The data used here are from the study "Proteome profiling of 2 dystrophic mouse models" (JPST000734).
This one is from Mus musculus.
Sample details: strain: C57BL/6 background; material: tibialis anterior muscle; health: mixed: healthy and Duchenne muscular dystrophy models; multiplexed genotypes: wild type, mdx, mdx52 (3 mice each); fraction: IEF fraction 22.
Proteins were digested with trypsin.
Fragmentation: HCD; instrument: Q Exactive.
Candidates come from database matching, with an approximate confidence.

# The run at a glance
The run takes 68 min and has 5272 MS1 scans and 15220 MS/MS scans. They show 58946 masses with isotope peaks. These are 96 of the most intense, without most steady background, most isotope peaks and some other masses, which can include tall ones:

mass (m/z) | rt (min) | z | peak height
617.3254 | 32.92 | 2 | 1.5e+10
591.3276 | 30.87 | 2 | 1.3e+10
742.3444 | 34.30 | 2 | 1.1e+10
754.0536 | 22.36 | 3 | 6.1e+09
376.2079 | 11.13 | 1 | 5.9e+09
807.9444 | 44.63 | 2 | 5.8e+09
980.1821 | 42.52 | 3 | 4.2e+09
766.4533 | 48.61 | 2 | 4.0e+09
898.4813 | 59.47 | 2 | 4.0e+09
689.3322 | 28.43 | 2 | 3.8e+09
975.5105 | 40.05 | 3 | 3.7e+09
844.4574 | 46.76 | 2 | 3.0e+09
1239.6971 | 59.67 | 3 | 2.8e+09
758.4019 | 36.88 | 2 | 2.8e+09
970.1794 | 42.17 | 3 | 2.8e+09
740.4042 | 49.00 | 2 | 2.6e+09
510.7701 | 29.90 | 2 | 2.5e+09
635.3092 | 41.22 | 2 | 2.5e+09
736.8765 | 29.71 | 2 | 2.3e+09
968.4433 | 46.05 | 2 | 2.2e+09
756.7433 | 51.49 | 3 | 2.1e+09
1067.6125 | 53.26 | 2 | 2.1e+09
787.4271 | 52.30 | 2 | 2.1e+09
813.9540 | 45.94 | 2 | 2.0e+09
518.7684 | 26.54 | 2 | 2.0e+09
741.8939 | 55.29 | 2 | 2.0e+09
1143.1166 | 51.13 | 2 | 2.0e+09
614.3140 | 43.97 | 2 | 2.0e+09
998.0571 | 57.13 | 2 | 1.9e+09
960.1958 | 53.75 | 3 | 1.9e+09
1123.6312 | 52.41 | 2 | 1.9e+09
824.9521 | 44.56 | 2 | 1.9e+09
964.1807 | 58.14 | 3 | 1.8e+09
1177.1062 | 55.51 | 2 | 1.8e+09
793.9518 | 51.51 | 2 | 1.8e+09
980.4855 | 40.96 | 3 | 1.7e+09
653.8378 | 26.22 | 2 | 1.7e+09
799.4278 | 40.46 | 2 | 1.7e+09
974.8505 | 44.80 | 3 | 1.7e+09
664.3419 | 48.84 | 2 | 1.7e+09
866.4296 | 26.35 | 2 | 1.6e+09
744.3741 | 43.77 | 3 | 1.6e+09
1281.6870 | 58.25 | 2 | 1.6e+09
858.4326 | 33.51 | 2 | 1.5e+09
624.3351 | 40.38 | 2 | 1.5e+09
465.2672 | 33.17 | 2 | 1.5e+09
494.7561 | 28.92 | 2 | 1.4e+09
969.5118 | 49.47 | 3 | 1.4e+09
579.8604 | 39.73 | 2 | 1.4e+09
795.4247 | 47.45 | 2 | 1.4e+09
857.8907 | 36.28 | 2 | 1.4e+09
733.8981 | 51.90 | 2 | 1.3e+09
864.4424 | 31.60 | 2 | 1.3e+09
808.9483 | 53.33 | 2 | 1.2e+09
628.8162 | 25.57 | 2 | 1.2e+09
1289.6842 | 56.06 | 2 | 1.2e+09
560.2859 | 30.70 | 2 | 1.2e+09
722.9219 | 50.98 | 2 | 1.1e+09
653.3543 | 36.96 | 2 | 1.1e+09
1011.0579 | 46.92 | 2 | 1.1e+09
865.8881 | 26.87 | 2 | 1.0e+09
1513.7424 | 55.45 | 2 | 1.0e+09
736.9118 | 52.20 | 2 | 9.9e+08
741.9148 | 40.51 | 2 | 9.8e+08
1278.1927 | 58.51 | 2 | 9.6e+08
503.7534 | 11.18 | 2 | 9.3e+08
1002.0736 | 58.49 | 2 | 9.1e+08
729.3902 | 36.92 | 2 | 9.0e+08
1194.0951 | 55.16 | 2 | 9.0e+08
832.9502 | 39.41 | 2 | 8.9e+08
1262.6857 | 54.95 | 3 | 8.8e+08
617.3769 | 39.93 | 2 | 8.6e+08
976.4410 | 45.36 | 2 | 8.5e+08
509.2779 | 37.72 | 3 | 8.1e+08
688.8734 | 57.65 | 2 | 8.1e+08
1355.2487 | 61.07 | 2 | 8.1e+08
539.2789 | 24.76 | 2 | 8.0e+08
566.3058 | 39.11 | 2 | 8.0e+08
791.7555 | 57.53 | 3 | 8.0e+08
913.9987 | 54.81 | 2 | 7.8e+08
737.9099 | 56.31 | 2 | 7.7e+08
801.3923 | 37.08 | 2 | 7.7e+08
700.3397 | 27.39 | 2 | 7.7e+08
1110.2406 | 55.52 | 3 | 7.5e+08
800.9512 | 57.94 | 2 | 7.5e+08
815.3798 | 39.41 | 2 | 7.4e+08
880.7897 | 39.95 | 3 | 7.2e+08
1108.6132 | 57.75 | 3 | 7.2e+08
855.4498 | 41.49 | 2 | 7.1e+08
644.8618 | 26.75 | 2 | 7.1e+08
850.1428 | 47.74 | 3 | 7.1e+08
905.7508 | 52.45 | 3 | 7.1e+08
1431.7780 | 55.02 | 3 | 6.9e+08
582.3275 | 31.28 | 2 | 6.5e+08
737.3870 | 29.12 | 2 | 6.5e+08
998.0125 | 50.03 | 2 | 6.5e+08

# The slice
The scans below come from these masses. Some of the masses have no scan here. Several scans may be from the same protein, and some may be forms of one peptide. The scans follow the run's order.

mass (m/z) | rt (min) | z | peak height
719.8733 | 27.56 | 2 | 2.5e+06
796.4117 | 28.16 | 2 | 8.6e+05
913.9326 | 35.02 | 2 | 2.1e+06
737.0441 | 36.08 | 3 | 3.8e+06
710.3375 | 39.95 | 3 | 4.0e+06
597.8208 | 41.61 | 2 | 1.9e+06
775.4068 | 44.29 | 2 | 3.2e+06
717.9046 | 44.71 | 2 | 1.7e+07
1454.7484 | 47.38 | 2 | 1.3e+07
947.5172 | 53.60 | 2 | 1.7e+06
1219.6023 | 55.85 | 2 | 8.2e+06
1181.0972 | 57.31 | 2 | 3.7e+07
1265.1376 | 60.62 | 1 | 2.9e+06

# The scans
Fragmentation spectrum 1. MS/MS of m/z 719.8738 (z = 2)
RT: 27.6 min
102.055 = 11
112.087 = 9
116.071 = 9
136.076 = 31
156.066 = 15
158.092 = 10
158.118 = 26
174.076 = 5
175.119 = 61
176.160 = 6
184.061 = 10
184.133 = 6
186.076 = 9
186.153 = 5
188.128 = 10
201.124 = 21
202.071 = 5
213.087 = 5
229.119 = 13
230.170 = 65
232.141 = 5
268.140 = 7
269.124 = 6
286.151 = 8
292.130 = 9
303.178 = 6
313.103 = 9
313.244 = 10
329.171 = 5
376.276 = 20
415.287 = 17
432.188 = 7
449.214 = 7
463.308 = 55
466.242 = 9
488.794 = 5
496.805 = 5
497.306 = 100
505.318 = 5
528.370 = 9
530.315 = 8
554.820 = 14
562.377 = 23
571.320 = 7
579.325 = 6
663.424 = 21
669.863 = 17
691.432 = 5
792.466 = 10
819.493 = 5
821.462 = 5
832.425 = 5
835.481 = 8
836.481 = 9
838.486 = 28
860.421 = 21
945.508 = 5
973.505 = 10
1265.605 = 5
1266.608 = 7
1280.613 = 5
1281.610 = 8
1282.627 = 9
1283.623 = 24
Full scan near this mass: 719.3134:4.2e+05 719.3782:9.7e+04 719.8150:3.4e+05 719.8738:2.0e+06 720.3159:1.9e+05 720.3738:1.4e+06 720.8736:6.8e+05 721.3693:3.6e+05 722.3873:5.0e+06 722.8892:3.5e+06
Rank 1: [TMT6plex]-TEDGK[Succinyl]IYQR
ID confidence: 90%
Source protein: Succinate dehydrogenase [ubiquinone] flavoprotein subunit, mitochondrial (Sdha, Q8K2B3)
Fragment ions: 175.119 y1; 303.178 y2; 466.242 y3; 579.325 y4; 860.421 b5; 973.505 b6; 158.092 y1-NH3; 286.151 y2-NH3; 449.214 y3-NH3; 832.425 a5; 945.508 a6; 102.055 imm E; 112.087 imm R-NH3; 136.076 imm Y; 230.170 intact tag

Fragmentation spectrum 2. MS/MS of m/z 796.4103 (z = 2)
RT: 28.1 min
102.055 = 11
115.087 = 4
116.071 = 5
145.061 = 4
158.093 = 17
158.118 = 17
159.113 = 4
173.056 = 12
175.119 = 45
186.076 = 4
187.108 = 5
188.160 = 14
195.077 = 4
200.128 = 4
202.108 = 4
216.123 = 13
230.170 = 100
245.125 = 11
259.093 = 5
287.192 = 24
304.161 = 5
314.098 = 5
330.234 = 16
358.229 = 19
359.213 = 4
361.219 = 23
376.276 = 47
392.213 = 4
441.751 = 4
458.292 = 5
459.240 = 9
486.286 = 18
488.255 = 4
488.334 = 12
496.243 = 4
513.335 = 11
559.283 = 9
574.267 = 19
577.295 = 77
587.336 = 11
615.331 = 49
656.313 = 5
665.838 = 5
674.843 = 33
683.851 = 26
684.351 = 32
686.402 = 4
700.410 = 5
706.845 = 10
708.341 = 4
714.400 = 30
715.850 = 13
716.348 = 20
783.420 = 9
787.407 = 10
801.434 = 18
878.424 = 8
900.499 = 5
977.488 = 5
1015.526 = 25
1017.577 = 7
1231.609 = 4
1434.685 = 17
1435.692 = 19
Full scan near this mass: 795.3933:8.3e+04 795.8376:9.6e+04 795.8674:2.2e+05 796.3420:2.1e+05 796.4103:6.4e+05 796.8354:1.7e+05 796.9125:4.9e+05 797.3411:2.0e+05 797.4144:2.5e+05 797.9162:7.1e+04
Rank 1: [TMT6plex]-GAQEVSVDSEVSR
ID confidence: 99%
Source protein: Biorientation of chromosomes in cell division protein 1-like 1 (Bod1l, E9Q6J5)
Fragment ions: 175.119 y1; 361.219 y3; 577.295 y5; 878.424 y8; 977.488 y9; 287.192 b1; 358.229 b2; 486.286 b3; 615.331 b4; 714.400 b5; 801.434 b6; 900.499 b7; 1015.526 b8; 1231.609 b10; 158.093 y1-NH3; 245.125 y2-NH3; 559.283 y5-H2O; 783.420 b6-H2O; 330.234 a2; 458.292 a3; 587.336 a4; 686.402 a5; 787.407 p-H2O(2+); 159.113 int. VS-CO; 187.108 int. VS; 102.055 imm E; 230.170 intact tag

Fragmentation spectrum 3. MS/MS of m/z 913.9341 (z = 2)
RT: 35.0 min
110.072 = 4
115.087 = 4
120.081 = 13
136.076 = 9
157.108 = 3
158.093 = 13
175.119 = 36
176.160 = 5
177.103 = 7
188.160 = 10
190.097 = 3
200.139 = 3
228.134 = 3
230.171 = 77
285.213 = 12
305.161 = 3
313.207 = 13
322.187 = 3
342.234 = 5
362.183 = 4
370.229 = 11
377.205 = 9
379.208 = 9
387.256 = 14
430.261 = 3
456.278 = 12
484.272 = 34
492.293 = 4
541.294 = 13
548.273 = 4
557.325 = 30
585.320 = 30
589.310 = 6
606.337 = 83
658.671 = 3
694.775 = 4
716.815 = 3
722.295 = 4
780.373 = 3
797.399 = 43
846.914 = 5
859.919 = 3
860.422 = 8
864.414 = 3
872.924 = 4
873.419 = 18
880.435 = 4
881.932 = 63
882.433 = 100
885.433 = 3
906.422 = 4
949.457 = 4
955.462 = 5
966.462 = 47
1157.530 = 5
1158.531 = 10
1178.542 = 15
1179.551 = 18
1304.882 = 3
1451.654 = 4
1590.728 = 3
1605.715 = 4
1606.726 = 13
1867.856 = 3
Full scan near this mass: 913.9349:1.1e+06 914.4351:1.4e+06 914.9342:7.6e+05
Rank 1: [TMT6plex]-M[Oxidation]GNTPDSASDNLGFR
ID confidence: 99%
Source protein: Inactive C-alpha-formylglycine-generating enzyme 2 (Sumf2, Q8BPG6)
Fragment ions: 175.119 y1; 322.187 y2; 379.208 y3; 492.293 y4; 606.337 y5; 966.462 y9; 1178.542 y11; 377.205 b1; 548.273 b3; 157.108 y1-H2O; 158.093 y1-NH3; 305.161 y2-NH3; 362.183 y3-NH3; 589.310 y5-NH3; 370.229 b2-CH4SO; 484.272 b3-CH4SO; 585.320 b4-CH4SO; 797.399 b6-CH4SO; 955.462 b8-CH4SO; 1157.530 b10-CH4SO; 881.932 p-CH4SO(2+); 120.081 imm F; 230.171 intact tag; 882.433 p-CH4SO(2+) iso1; 1179.551 y11 iso1

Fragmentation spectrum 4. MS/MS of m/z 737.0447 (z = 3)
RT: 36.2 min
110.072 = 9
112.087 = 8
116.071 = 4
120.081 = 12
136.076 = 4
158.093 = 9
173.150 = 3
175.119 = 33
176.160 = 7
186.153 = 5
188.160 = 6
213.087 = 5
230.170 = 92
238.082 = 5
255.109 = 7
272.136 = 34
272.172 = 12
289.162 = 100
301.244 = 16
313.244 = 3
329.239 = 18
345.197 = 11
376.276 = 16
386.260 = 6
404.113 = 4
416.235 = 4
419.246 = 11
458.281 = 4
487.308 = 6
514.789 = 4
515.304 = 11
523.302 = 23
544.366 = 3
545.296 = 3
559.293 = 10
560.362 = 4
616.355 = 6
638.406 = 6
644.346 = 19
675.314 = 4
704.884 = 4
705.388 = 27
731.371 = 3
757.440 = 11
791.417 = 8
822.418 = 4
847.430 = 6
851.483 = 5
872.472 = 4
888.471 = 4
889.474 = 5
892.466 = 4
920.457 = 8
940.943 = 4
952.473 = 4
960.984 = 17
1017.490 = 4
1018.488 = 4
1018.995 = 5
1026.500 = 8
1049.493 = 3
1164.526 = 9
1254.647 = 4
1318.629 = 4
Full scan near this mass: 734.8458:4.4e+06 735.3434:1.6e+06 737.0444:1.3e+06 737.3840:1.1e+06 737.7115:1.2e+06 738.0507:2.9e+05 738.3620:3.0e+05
Rank 1: [TMT6plex]-VGEEFEEDNK[TMT6plex]GLDNR
ID confidence: 99%
Source protein: Retinoid-binding protein 7 (Rbp7, Q9EPC5)
Fragment ions: 175.119 y1; 289.162 y2; 523.302 y7(2+); 940.943 y14(2+); 329.239 b1; 386.260 b2; 515.304 b3; 644.346 b4; 791.417 b5; 920.457 b6; 1049.493 b7; 1164.526 b8; 960.984 b13(2+); 158.093 y1-NH3; 272.136 y2-NH3; 514.789 y7-NH3(2+); 952.473 b13-NH3(2+); 301.244 a1; 487.308 a3; 616.355 a4; 892.466 a6; 731.371 p-NH3(3+); 112.087 imm R-NH3; 120.081 imm F; 230.170 intact tag

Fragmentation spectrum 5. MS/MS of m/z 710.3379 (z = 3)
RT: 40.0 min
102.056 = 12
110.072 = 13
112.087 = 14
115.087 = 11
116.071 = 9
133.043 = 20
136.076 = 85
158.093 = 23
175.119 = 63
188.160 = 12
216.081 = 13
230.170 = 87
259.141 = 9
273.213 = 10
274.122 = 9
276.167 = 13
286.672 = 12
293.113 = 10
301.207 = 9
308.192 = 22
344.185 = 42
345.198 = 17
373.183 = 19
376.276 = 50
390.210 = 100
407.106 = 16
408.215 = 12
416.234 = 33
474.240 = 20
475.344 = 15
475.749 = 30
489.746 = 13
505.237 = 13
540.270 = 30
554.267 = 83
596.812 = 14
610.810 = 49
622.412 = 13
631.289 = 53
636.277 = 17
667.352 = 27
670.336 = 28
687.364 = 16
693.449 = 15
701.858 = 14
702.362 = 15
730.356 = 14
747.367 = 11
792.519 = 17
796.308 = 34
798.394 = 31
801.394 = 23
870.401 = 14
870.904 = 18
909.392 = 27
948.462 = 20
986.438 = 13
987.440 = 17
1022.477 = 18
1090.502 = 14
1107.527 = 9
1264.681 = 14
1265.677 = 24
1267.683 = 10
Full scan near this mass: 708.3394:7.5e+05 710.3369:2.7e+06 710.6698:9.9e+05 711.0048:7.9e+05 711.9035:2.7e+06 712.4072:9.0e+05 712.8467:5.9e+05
Rank 1: [TMT6plex]-ADRDQYELLC[Carbamidomethyl]MDNTR
ID confidence: 99%
Source protein: Inhibitor of carbonic anhydrase (Inhca, Q9DBD0)
Fragment ions: 175.119 y1; 276.167 y2; 390.210 y3; 505.237 y4; 636.277 y5; 796.308 y6; 909.392 y7; 1022.477 y8; 301.207 b1; 416.234 b2; 286.672 b3(2+); 687.364 b4; 344.185 b4(2+); 408.215 b5(2+); 489.746 b6(2+); 1107.527 b7; 554.267 b7(2+); 610.810 b8(2+); 667.352 b9(2+); 747.367 b10(2+); 870.401 b12(2+); 158.093 y1-NH3; 259.141 y2-NH3; 373.183 y3-NH3; 670.336 b4-NH3; 798.394 b5-NH3; 1090.502 b7-NH3; 273.213 a1; 274.122 int. LC[Carbamidomethyl]; 293.113 int. YE; 407.106 int. C[Carbamidomethyl]MD; 102.056 imm E; 112.087 imm R-NH3; 133.043 imm C(cam); 136.076 imm Y; 230.170 intact tag; 870.904 b12(2+) iso1

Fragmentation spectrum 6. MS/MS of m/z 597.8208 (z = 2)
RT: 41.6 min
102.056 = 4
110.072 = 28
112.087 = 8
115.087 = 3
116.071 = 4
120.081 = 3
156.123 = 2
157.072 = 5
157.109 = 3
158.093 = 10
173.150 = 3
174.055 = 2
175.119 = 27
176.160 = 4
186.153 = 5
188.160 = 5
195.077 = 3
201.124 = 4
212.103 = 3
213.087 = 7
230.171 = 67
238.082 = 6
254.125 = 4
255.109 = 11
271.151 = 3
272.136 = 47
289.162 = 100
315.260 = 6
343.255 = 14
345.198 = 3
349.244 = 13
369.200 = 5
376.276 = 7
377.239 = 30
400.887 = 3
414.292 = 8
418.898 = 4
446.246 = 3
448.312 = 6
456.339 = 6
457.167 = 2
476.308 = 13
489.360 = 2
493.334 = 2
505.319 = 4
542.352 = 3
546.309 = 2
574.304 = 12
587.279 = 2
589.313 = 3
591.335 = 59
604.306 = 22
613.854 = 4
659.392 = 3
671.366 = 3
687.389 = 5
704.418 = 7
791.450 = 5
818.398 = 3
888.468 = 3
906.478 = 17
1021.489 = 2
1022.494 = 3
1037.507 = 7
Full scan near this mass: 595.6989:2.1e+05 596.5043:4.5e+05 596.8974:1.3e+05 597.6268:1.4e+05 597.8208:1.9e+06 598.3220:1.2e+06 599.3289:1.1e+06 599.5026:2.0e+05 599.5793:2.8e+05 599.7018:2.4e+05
Rank 1: [TMT6plex]-FVDLSDNR
ID confidence: 99%
Source protein: Toll-like receptor 9 (Tlr9, Q9EQU3)
Fragment ions: 175.119 y1; 289.162 y2; 604.306 y5; 818.398 y7; 377.239 b1; 476.308 b2; 591.335 b3; 704.418 b4; 791.450 b5; 906.478 b6; 157.109 y1-H2O; 158.093 y1-NH3; 271.151 y2-H2O; 272.136 y2-NH3; 587.279 y5-NH3; 888.468 b6-H2O; 349.244 a1; 448.312 a2; 201.124 int. LS; 112.087 imm R-NH3; 120.081 imm F; 230.171 intact tag

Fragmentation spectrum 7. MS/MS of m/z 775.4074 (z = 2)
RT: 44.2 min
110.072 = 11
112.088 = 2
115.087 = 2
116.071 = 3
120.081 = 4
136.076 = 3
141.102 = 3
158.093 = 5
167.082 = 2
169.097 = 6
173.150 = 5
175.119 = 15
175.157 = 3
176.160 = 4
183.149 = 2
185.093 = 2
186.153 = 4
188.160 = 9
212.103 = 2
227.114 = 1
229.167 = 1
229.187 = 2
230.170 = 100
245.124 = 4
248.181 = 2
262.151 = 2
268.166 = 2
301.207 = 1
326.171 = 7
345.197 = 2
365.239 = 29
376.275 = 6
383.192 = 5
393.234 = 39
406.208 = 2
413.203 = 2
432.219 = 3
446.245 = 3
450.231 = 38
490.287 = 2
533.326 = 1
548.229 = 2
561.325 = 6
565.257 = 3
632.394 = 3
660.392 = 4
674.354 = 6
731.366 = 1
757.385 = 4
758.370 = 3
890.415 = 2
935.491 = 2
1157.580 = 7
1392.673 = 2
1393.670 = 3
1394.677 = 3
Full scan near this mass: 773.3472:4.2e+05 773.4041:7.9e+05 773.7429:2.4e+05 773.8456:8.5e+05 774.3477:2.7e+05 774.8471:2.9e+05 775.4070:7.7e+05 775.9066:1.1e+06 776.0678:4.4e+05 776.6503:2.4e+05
Rank 1: [TMT6plex]-YPAVDPLDSTSR
ID confidence: 99%
Source protein: ATP synthase F(1) complex catalytic subunit beta, mitochondrial (Atp5f1b, P56480)
Fragment ions: 175.119 y1; 262.151 y2; 450.231 y4; 565.257 y5; 890.415 y8; 1157.580 y11; 393.234 b1; 490.287 b2; 561.325 b3; 660.392 b4; 158.093 y1-NH3; 245.124 y2-NH3; 432.219 y4-H2O; 548.229 y5-NH3; 757.385 y7-H2O; 758.370 y7-NH3; 365.239 a1; 533.326 a3; 632.394 a4; 141.102 int. PA-CO; 169.097 int. PA; 268.166 int. PAV; 326.171 int. DPL; 383.192 int. PAVD; 413.203 int. PLDS; 112.088 imm R-NH3; 136.076 imm Y; 230.170 intact tag

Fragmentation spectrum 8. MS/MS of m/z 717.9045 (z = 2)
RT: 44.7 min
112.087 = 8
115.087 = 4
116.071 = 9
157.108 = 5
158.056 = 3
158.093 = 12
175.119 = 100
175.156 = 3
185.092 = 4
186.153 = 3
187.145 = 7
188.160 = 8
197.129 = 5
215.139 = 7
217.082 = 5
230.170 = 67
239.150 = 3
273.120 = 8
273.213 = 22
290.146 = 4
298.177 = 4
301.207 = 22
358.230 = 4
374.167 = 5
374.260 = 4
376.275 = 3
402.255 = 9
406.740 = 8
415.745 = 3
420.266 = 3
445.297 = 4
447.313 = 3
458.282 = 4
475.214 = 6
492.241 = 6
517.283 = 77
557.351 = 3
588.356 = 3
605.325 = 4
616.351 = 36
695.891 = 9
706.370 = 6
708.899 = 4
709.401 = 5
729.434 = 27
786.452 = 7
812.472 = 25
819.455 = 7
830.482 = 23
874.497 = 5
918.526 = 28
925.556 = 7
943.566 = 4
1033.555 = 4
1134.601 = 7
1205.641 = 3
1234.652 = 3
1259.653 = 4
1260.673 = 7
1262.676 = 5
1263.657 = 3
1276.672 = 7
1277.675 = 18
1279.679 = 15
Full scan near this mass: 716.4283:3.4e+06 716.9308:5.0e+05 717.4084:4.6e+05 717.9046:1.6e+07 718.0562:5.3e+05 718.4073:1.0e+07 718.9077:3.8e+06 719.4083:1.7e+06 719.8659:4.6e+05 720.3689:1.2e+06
Rank 1: [TMT6plex]-ATDVLTITTDR
ID confidence: 99%
Source protein: Small ribosomal subunit protein mS35 (Mrps35, Q8BJZ4)
Fragment ions: 175.119 y1; 290.146 y2; 492.241 y4; 605.325 y5; 706.370 y6; 819.455 y7; 918.526 y8; 1033.555 y9; 1134.601 y10; 301.207 b1; 402.255 b2; 517.283 b3; 616.351 b4; 729.434 b5; 830.482 b6; 943.566 b7; 157.108 y1-H2O; 158.093 y1-NH3; 273.120 y2-NH3; 374.167 y3-NH3; 475.214 y4-NH3; 812.472 b6-H2O; 925.556 b7-H2O; 273.213 a1; 374.260 a2; 588.356 a4; 708.899 p-H2O(2+); 187.145 int. LT-CO; 197.129 int. LT-H2O; 215.139 int. LT; 217.082 int. TD; 112.087 imm R-NH3; 230.170 intact tag; 709.401 p-H2O(2+) iso1

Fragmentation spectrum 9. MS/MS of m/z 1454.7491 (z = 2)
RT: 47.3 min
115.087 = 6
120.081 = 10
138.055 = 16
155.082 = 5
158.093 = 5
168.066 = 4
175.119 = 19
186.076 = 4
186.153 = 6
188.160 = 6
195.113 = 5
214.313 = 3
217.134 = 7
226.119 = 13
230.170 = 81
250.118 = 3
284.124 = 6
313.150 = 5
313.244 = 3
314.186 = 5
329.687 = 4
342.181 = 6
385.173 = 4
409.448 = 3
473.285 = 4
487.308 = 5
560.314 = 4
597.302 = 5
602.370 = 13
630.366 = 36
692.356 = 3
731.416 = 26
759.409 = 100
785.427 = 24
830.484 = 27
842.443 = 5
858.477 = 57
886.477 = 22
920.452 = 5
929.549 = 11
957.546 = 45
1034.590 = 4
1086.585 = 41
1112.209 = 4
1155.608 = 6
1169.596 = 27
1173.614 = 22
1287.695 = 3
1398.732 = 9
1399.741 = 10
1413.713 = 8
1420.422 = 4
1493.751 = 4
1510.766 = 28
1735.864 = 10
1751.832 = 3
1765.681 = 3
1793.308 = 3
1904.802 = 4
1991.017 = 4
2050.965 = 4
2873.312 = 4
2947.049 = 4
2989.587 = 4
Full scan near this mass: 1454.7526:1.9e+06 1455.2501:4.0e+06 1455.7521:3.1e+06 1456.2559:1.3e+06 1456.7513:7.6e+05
Rank 1: [Acetyl]-TEK[TMT6plex]EVVESPQPPFPGETPQSGLQR
ID confidence: 99%
Source protein: SH3 and cysteine-rich domain-containing protein 3 (Stac3, Q8BZ71)
Fragment ions: 175.119 y1; 473.285 y4; 560.314 y5; 785.427 y7; 886.477 y8; 1169.596 y11; 1413.713 y13; 1510.766 y14; 1735.864 y16; 630.366 b3; 759.409 b4; 858.477 b5; 957.546 b6; 1086.585 b7; 1173.614 b8; 1398.732 b10; 158.093 y1-NH3; 1493.751 y14-NH3; 1155.608 b8-H2O; 602.370 a3; 731.416 a4; 830.484 a5; 929.549 a6; 155.082 int. PG; 195.113 int. PP; 226.119 int. PQ; 284.124 int. PGE; 313.150 int. SPQ; 342.181 int. PPF; 385.173 int. PGET; 487.308 int. EK[TMT6plex]; 120.081 imm F; 230.170 intact tag; 1399.741 b10 iso1

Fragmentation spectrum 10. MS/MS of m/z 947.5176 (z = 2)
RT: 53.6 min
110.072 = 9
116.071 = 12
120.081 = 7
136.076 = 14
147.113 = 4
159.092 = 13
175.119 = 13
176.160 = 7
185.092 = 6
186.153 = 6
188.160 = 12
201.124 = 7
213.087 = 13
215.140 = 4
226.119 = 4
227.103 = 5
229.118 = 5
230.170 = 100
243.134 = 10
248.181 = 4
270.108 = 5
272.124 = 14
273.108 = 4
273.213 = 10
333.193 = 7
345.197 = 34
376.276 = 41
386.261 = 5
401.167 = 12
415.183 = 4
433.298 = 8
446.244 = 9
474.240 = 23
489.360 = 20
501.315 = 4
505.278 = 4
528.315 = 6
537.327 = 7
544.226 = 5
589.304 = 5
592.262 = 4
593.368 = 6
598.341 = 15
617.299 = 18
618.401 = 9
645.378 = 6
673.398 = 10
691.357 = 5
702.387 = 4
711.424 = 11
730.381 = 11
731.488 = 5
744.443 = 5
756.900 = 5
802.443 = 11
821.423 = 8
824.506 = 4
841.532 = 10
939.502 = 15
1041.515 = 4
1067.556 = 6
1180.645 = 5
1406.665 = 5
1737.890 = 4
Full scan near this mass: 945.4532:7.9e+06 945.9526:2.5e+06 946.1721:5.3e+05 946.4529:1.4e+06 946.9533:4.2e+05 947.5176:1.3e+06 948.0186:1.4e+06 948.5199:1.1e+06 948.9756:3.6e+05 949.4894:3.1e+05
Rank 1: [TMT6plex]-DEE[Methyl]LSC[Carbamidomethyl]SVLELK[TMT6plex]
ID confidence: 90%
Source protein: Serine (or cysteine) peptidase inhibitor, clade A, member 3K (Serpina3k, A0A0R4J0I1) (or a close relative)
Fragment ions: 376.276 y1; 489.360 y2; 618.401 y3; 731.488 y4; 345.197 b1; 474.240 b2; 617.299 b3; 730.381 b4; 702.387 y10-NH3(2+); 446.244 a2; 589.304 a3; 230.170 intact tag

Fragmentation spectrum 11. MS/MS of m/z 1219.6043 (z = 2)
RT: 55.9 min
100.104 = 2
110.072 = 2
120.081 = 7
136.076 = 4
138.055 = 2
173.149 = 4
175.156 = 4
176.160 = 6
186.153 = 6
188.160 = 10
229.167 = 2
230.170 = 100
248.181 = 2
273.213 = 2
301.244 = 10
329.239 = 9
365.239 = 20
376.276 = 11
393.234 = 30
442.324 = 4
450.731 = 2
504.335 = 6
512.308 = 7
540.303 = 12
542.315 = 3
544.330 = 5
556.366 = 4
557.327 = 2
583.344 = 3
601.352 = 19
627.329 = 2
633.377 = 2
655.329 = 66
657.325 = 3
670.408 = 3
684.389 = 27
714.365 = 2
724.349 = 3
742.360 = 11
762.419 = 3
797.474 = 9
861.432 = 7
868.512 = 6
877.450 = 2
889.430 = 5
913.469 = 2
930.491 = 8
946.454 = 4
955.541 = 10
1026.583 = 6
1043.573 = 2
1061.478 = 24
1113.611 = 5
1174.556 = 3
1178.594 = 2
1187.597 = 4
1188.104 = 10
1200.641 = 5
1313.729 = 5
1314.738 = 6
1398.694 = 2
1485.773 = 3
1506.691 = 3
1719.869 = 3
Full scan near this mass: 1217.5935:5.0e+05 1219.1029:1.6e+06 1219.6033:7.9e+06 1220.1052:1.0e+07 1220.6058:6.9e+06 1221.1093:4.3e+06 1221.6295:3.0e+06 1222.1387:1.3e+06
Rank 1: [TMT6plex]-YFDSFGDLSSASAIM[Oxidation]GN[Ammonia-loss]AK[TMT6plex]
ID confidence: 75%
Source protein: Hemoglobin subunit beta-1 (Hbb-b1, P02088) (or a close relative), if the peptide is right
Fragment ions: 376.276 y1; 544.330 y3; 601.352 y4; 393.234 b1; 540.303 b2; 655.329 b3; 742.360 b4; 889.430 b5; 946.454 b6; 1061.478 b7; 1174.556 b8; 1506.691 b12; 583.344 y4-H2O; 684.389 y5-CH4SO; 797.474 y6-CH4SO; 868.512 y7-CH4SO; 955.541 y8-CH4SO; 1026.583 y9-CH4SO; 1113.611 y10-CH4SO; 1200.641 y11-CH4SO; 1313.729 y12-CH4SO; 1485.773 y14-CH4SO; 1719.869 y16-CH4SO; 724.349 b4-H2O; 365.239 a1; 512.308 a2; 627.329 a3; 714.365 a4; 861.432 a5; 1187.597 p-CH4SO(2+); 120.081 imm F; 136.076 imm Y; 230.170 intact tag; 1188.104 p-CH4SO(2+) iso1; 1314.738 y12-CH4SO iso1

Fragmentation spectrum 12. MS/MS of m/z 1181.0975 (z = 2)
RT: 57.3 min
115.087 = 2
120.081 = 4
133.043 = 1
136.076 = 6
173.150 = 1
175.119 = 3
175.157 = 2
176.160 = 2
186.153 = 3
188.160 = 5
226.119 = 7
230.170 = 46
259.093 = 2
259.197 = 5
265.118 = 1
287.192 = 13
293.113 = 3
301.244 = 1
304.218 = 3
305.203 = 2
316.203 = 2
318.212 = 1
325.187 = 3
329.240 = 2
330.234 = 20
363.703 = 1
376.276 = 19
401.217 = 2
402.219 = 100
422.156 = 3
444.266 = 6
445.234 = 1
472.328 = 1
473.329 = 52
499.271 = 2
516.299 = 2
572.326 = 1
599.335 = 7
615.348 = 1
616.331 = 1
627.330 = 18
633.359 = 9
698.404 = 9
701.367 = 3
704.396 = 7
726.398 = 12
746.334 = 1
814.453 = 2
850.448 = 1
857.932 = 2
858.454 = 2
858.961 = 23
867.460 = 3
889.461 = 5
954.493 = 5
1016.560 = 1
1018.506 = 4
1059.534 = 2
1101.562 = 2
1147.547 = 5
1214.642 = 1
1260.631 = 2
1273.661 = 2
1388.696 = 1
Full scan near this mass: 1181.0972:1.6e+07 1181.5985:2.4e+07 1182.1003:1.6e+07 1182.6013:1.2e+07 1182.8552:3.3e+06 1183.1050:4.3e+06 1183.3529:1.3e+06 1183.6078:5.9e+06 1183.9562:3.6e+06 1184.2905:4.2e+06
Rank 1: [TMT6plex]-GDPQVYEELFSYAC[Carbamidomethyl]PK[TMT6plex]
ID confidence: 99%
Source protein: Eukaryotic translation initiation factor 3 subunit L (Eif3l, Q8QZY1)
Fragment ions: 376.276 y1; 473.329 y2; 633.359 y3; 704.396 y4; 867.460 y5; 954.493 y6; 1101.562 y7; 1214.642 y8; 287.192 b1; 402.219 b2; 499.271 b3; 627.330 b4; 726.398 b5; 889.461 b6; 1018.506 b7; 1147.547 b8; 1260.631 b9; 615.348 y3-H2O; 616.331 y3-NH3; 259.197 a1; 599.335 a4; 698.404 a5; 226.119 int. PQ; 259.093 int. EE; 265.118 int. YE-CO; 293.113 int. YE; 325.187 int. PQV; 422.156 int. YEE; 746.334 int. PQVYEE; 120.081 imm F; 133.043 imm C(cam); 136.076 imm Y; 230.170 intact tag

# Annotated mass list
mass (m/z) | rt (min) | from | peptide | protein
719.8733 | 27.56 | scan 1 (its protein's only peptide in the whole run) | [TMT6plex]-TEDGK[Succinyl]IYQR | Sdha (rests on one peptide)
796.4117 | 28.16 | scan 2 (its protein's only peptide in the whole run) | [TMT6plex]-GAQEVSVDSEVSR | Bod1l (rests on one peptide)
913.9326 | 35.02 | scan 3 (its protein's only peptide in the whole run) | [TMT6plex]-M[Oxidation]GNTPDSASDNLGFR | Sumf2 (rests on one peptide)
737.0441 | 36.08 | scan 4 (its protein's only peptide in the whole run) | [TMT6plex]-VGEEFEEDNK[TMT6plex]GLDNR | Rbp7 (rests on one peptide)
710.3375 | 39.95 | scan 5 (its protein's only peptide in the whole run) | [TMT6plex]-ADRDQYELLC[Carbamidomethyl]MDNTR | Inhca (rests on one peptide)
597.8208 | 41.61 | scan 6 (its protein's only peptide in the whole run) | [TMT6plex]-FVDLSDNR | Tlr9 (rests on one peptide)
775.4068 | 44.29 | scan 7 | [TMT6plex]-YPAVDPLDSTSR | Atp5f1b
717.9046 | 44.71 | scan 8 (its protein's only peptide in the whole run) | [TMT6plex]-ATDVLTITTDR | Mrps35 (rests on one peptide)
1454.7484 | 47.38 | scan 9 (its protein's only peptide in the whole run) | [Acetyl]-TEK[TMT6plex]EVVESPQPPFPGETPQSGLQR | Stac3 (rests on one peptide)
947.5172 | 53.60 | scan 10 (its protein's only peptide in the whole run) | [TMT6plex]-DEE[Methyl]LSC[Carbamidomethyl]SVLELK[TMT6plex] | Serpina3k (or a close relative) (rests on one peptide)
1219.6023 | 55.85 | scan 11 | [TMT6plex]-YFDSFGDLSSASAIM[Oxidation]GN[Ammonia-loss]AK[TMT6plex] (uncertain) | Hbb-b1 (or a close relative), if the peptide is right
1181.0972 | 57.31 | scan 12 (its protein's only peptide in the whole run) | [TMT6plex]-GDPQVYEELFSYAC[Carbamidomethyl]PK[TMT6plex] | Eif3l (rests on one peptide)
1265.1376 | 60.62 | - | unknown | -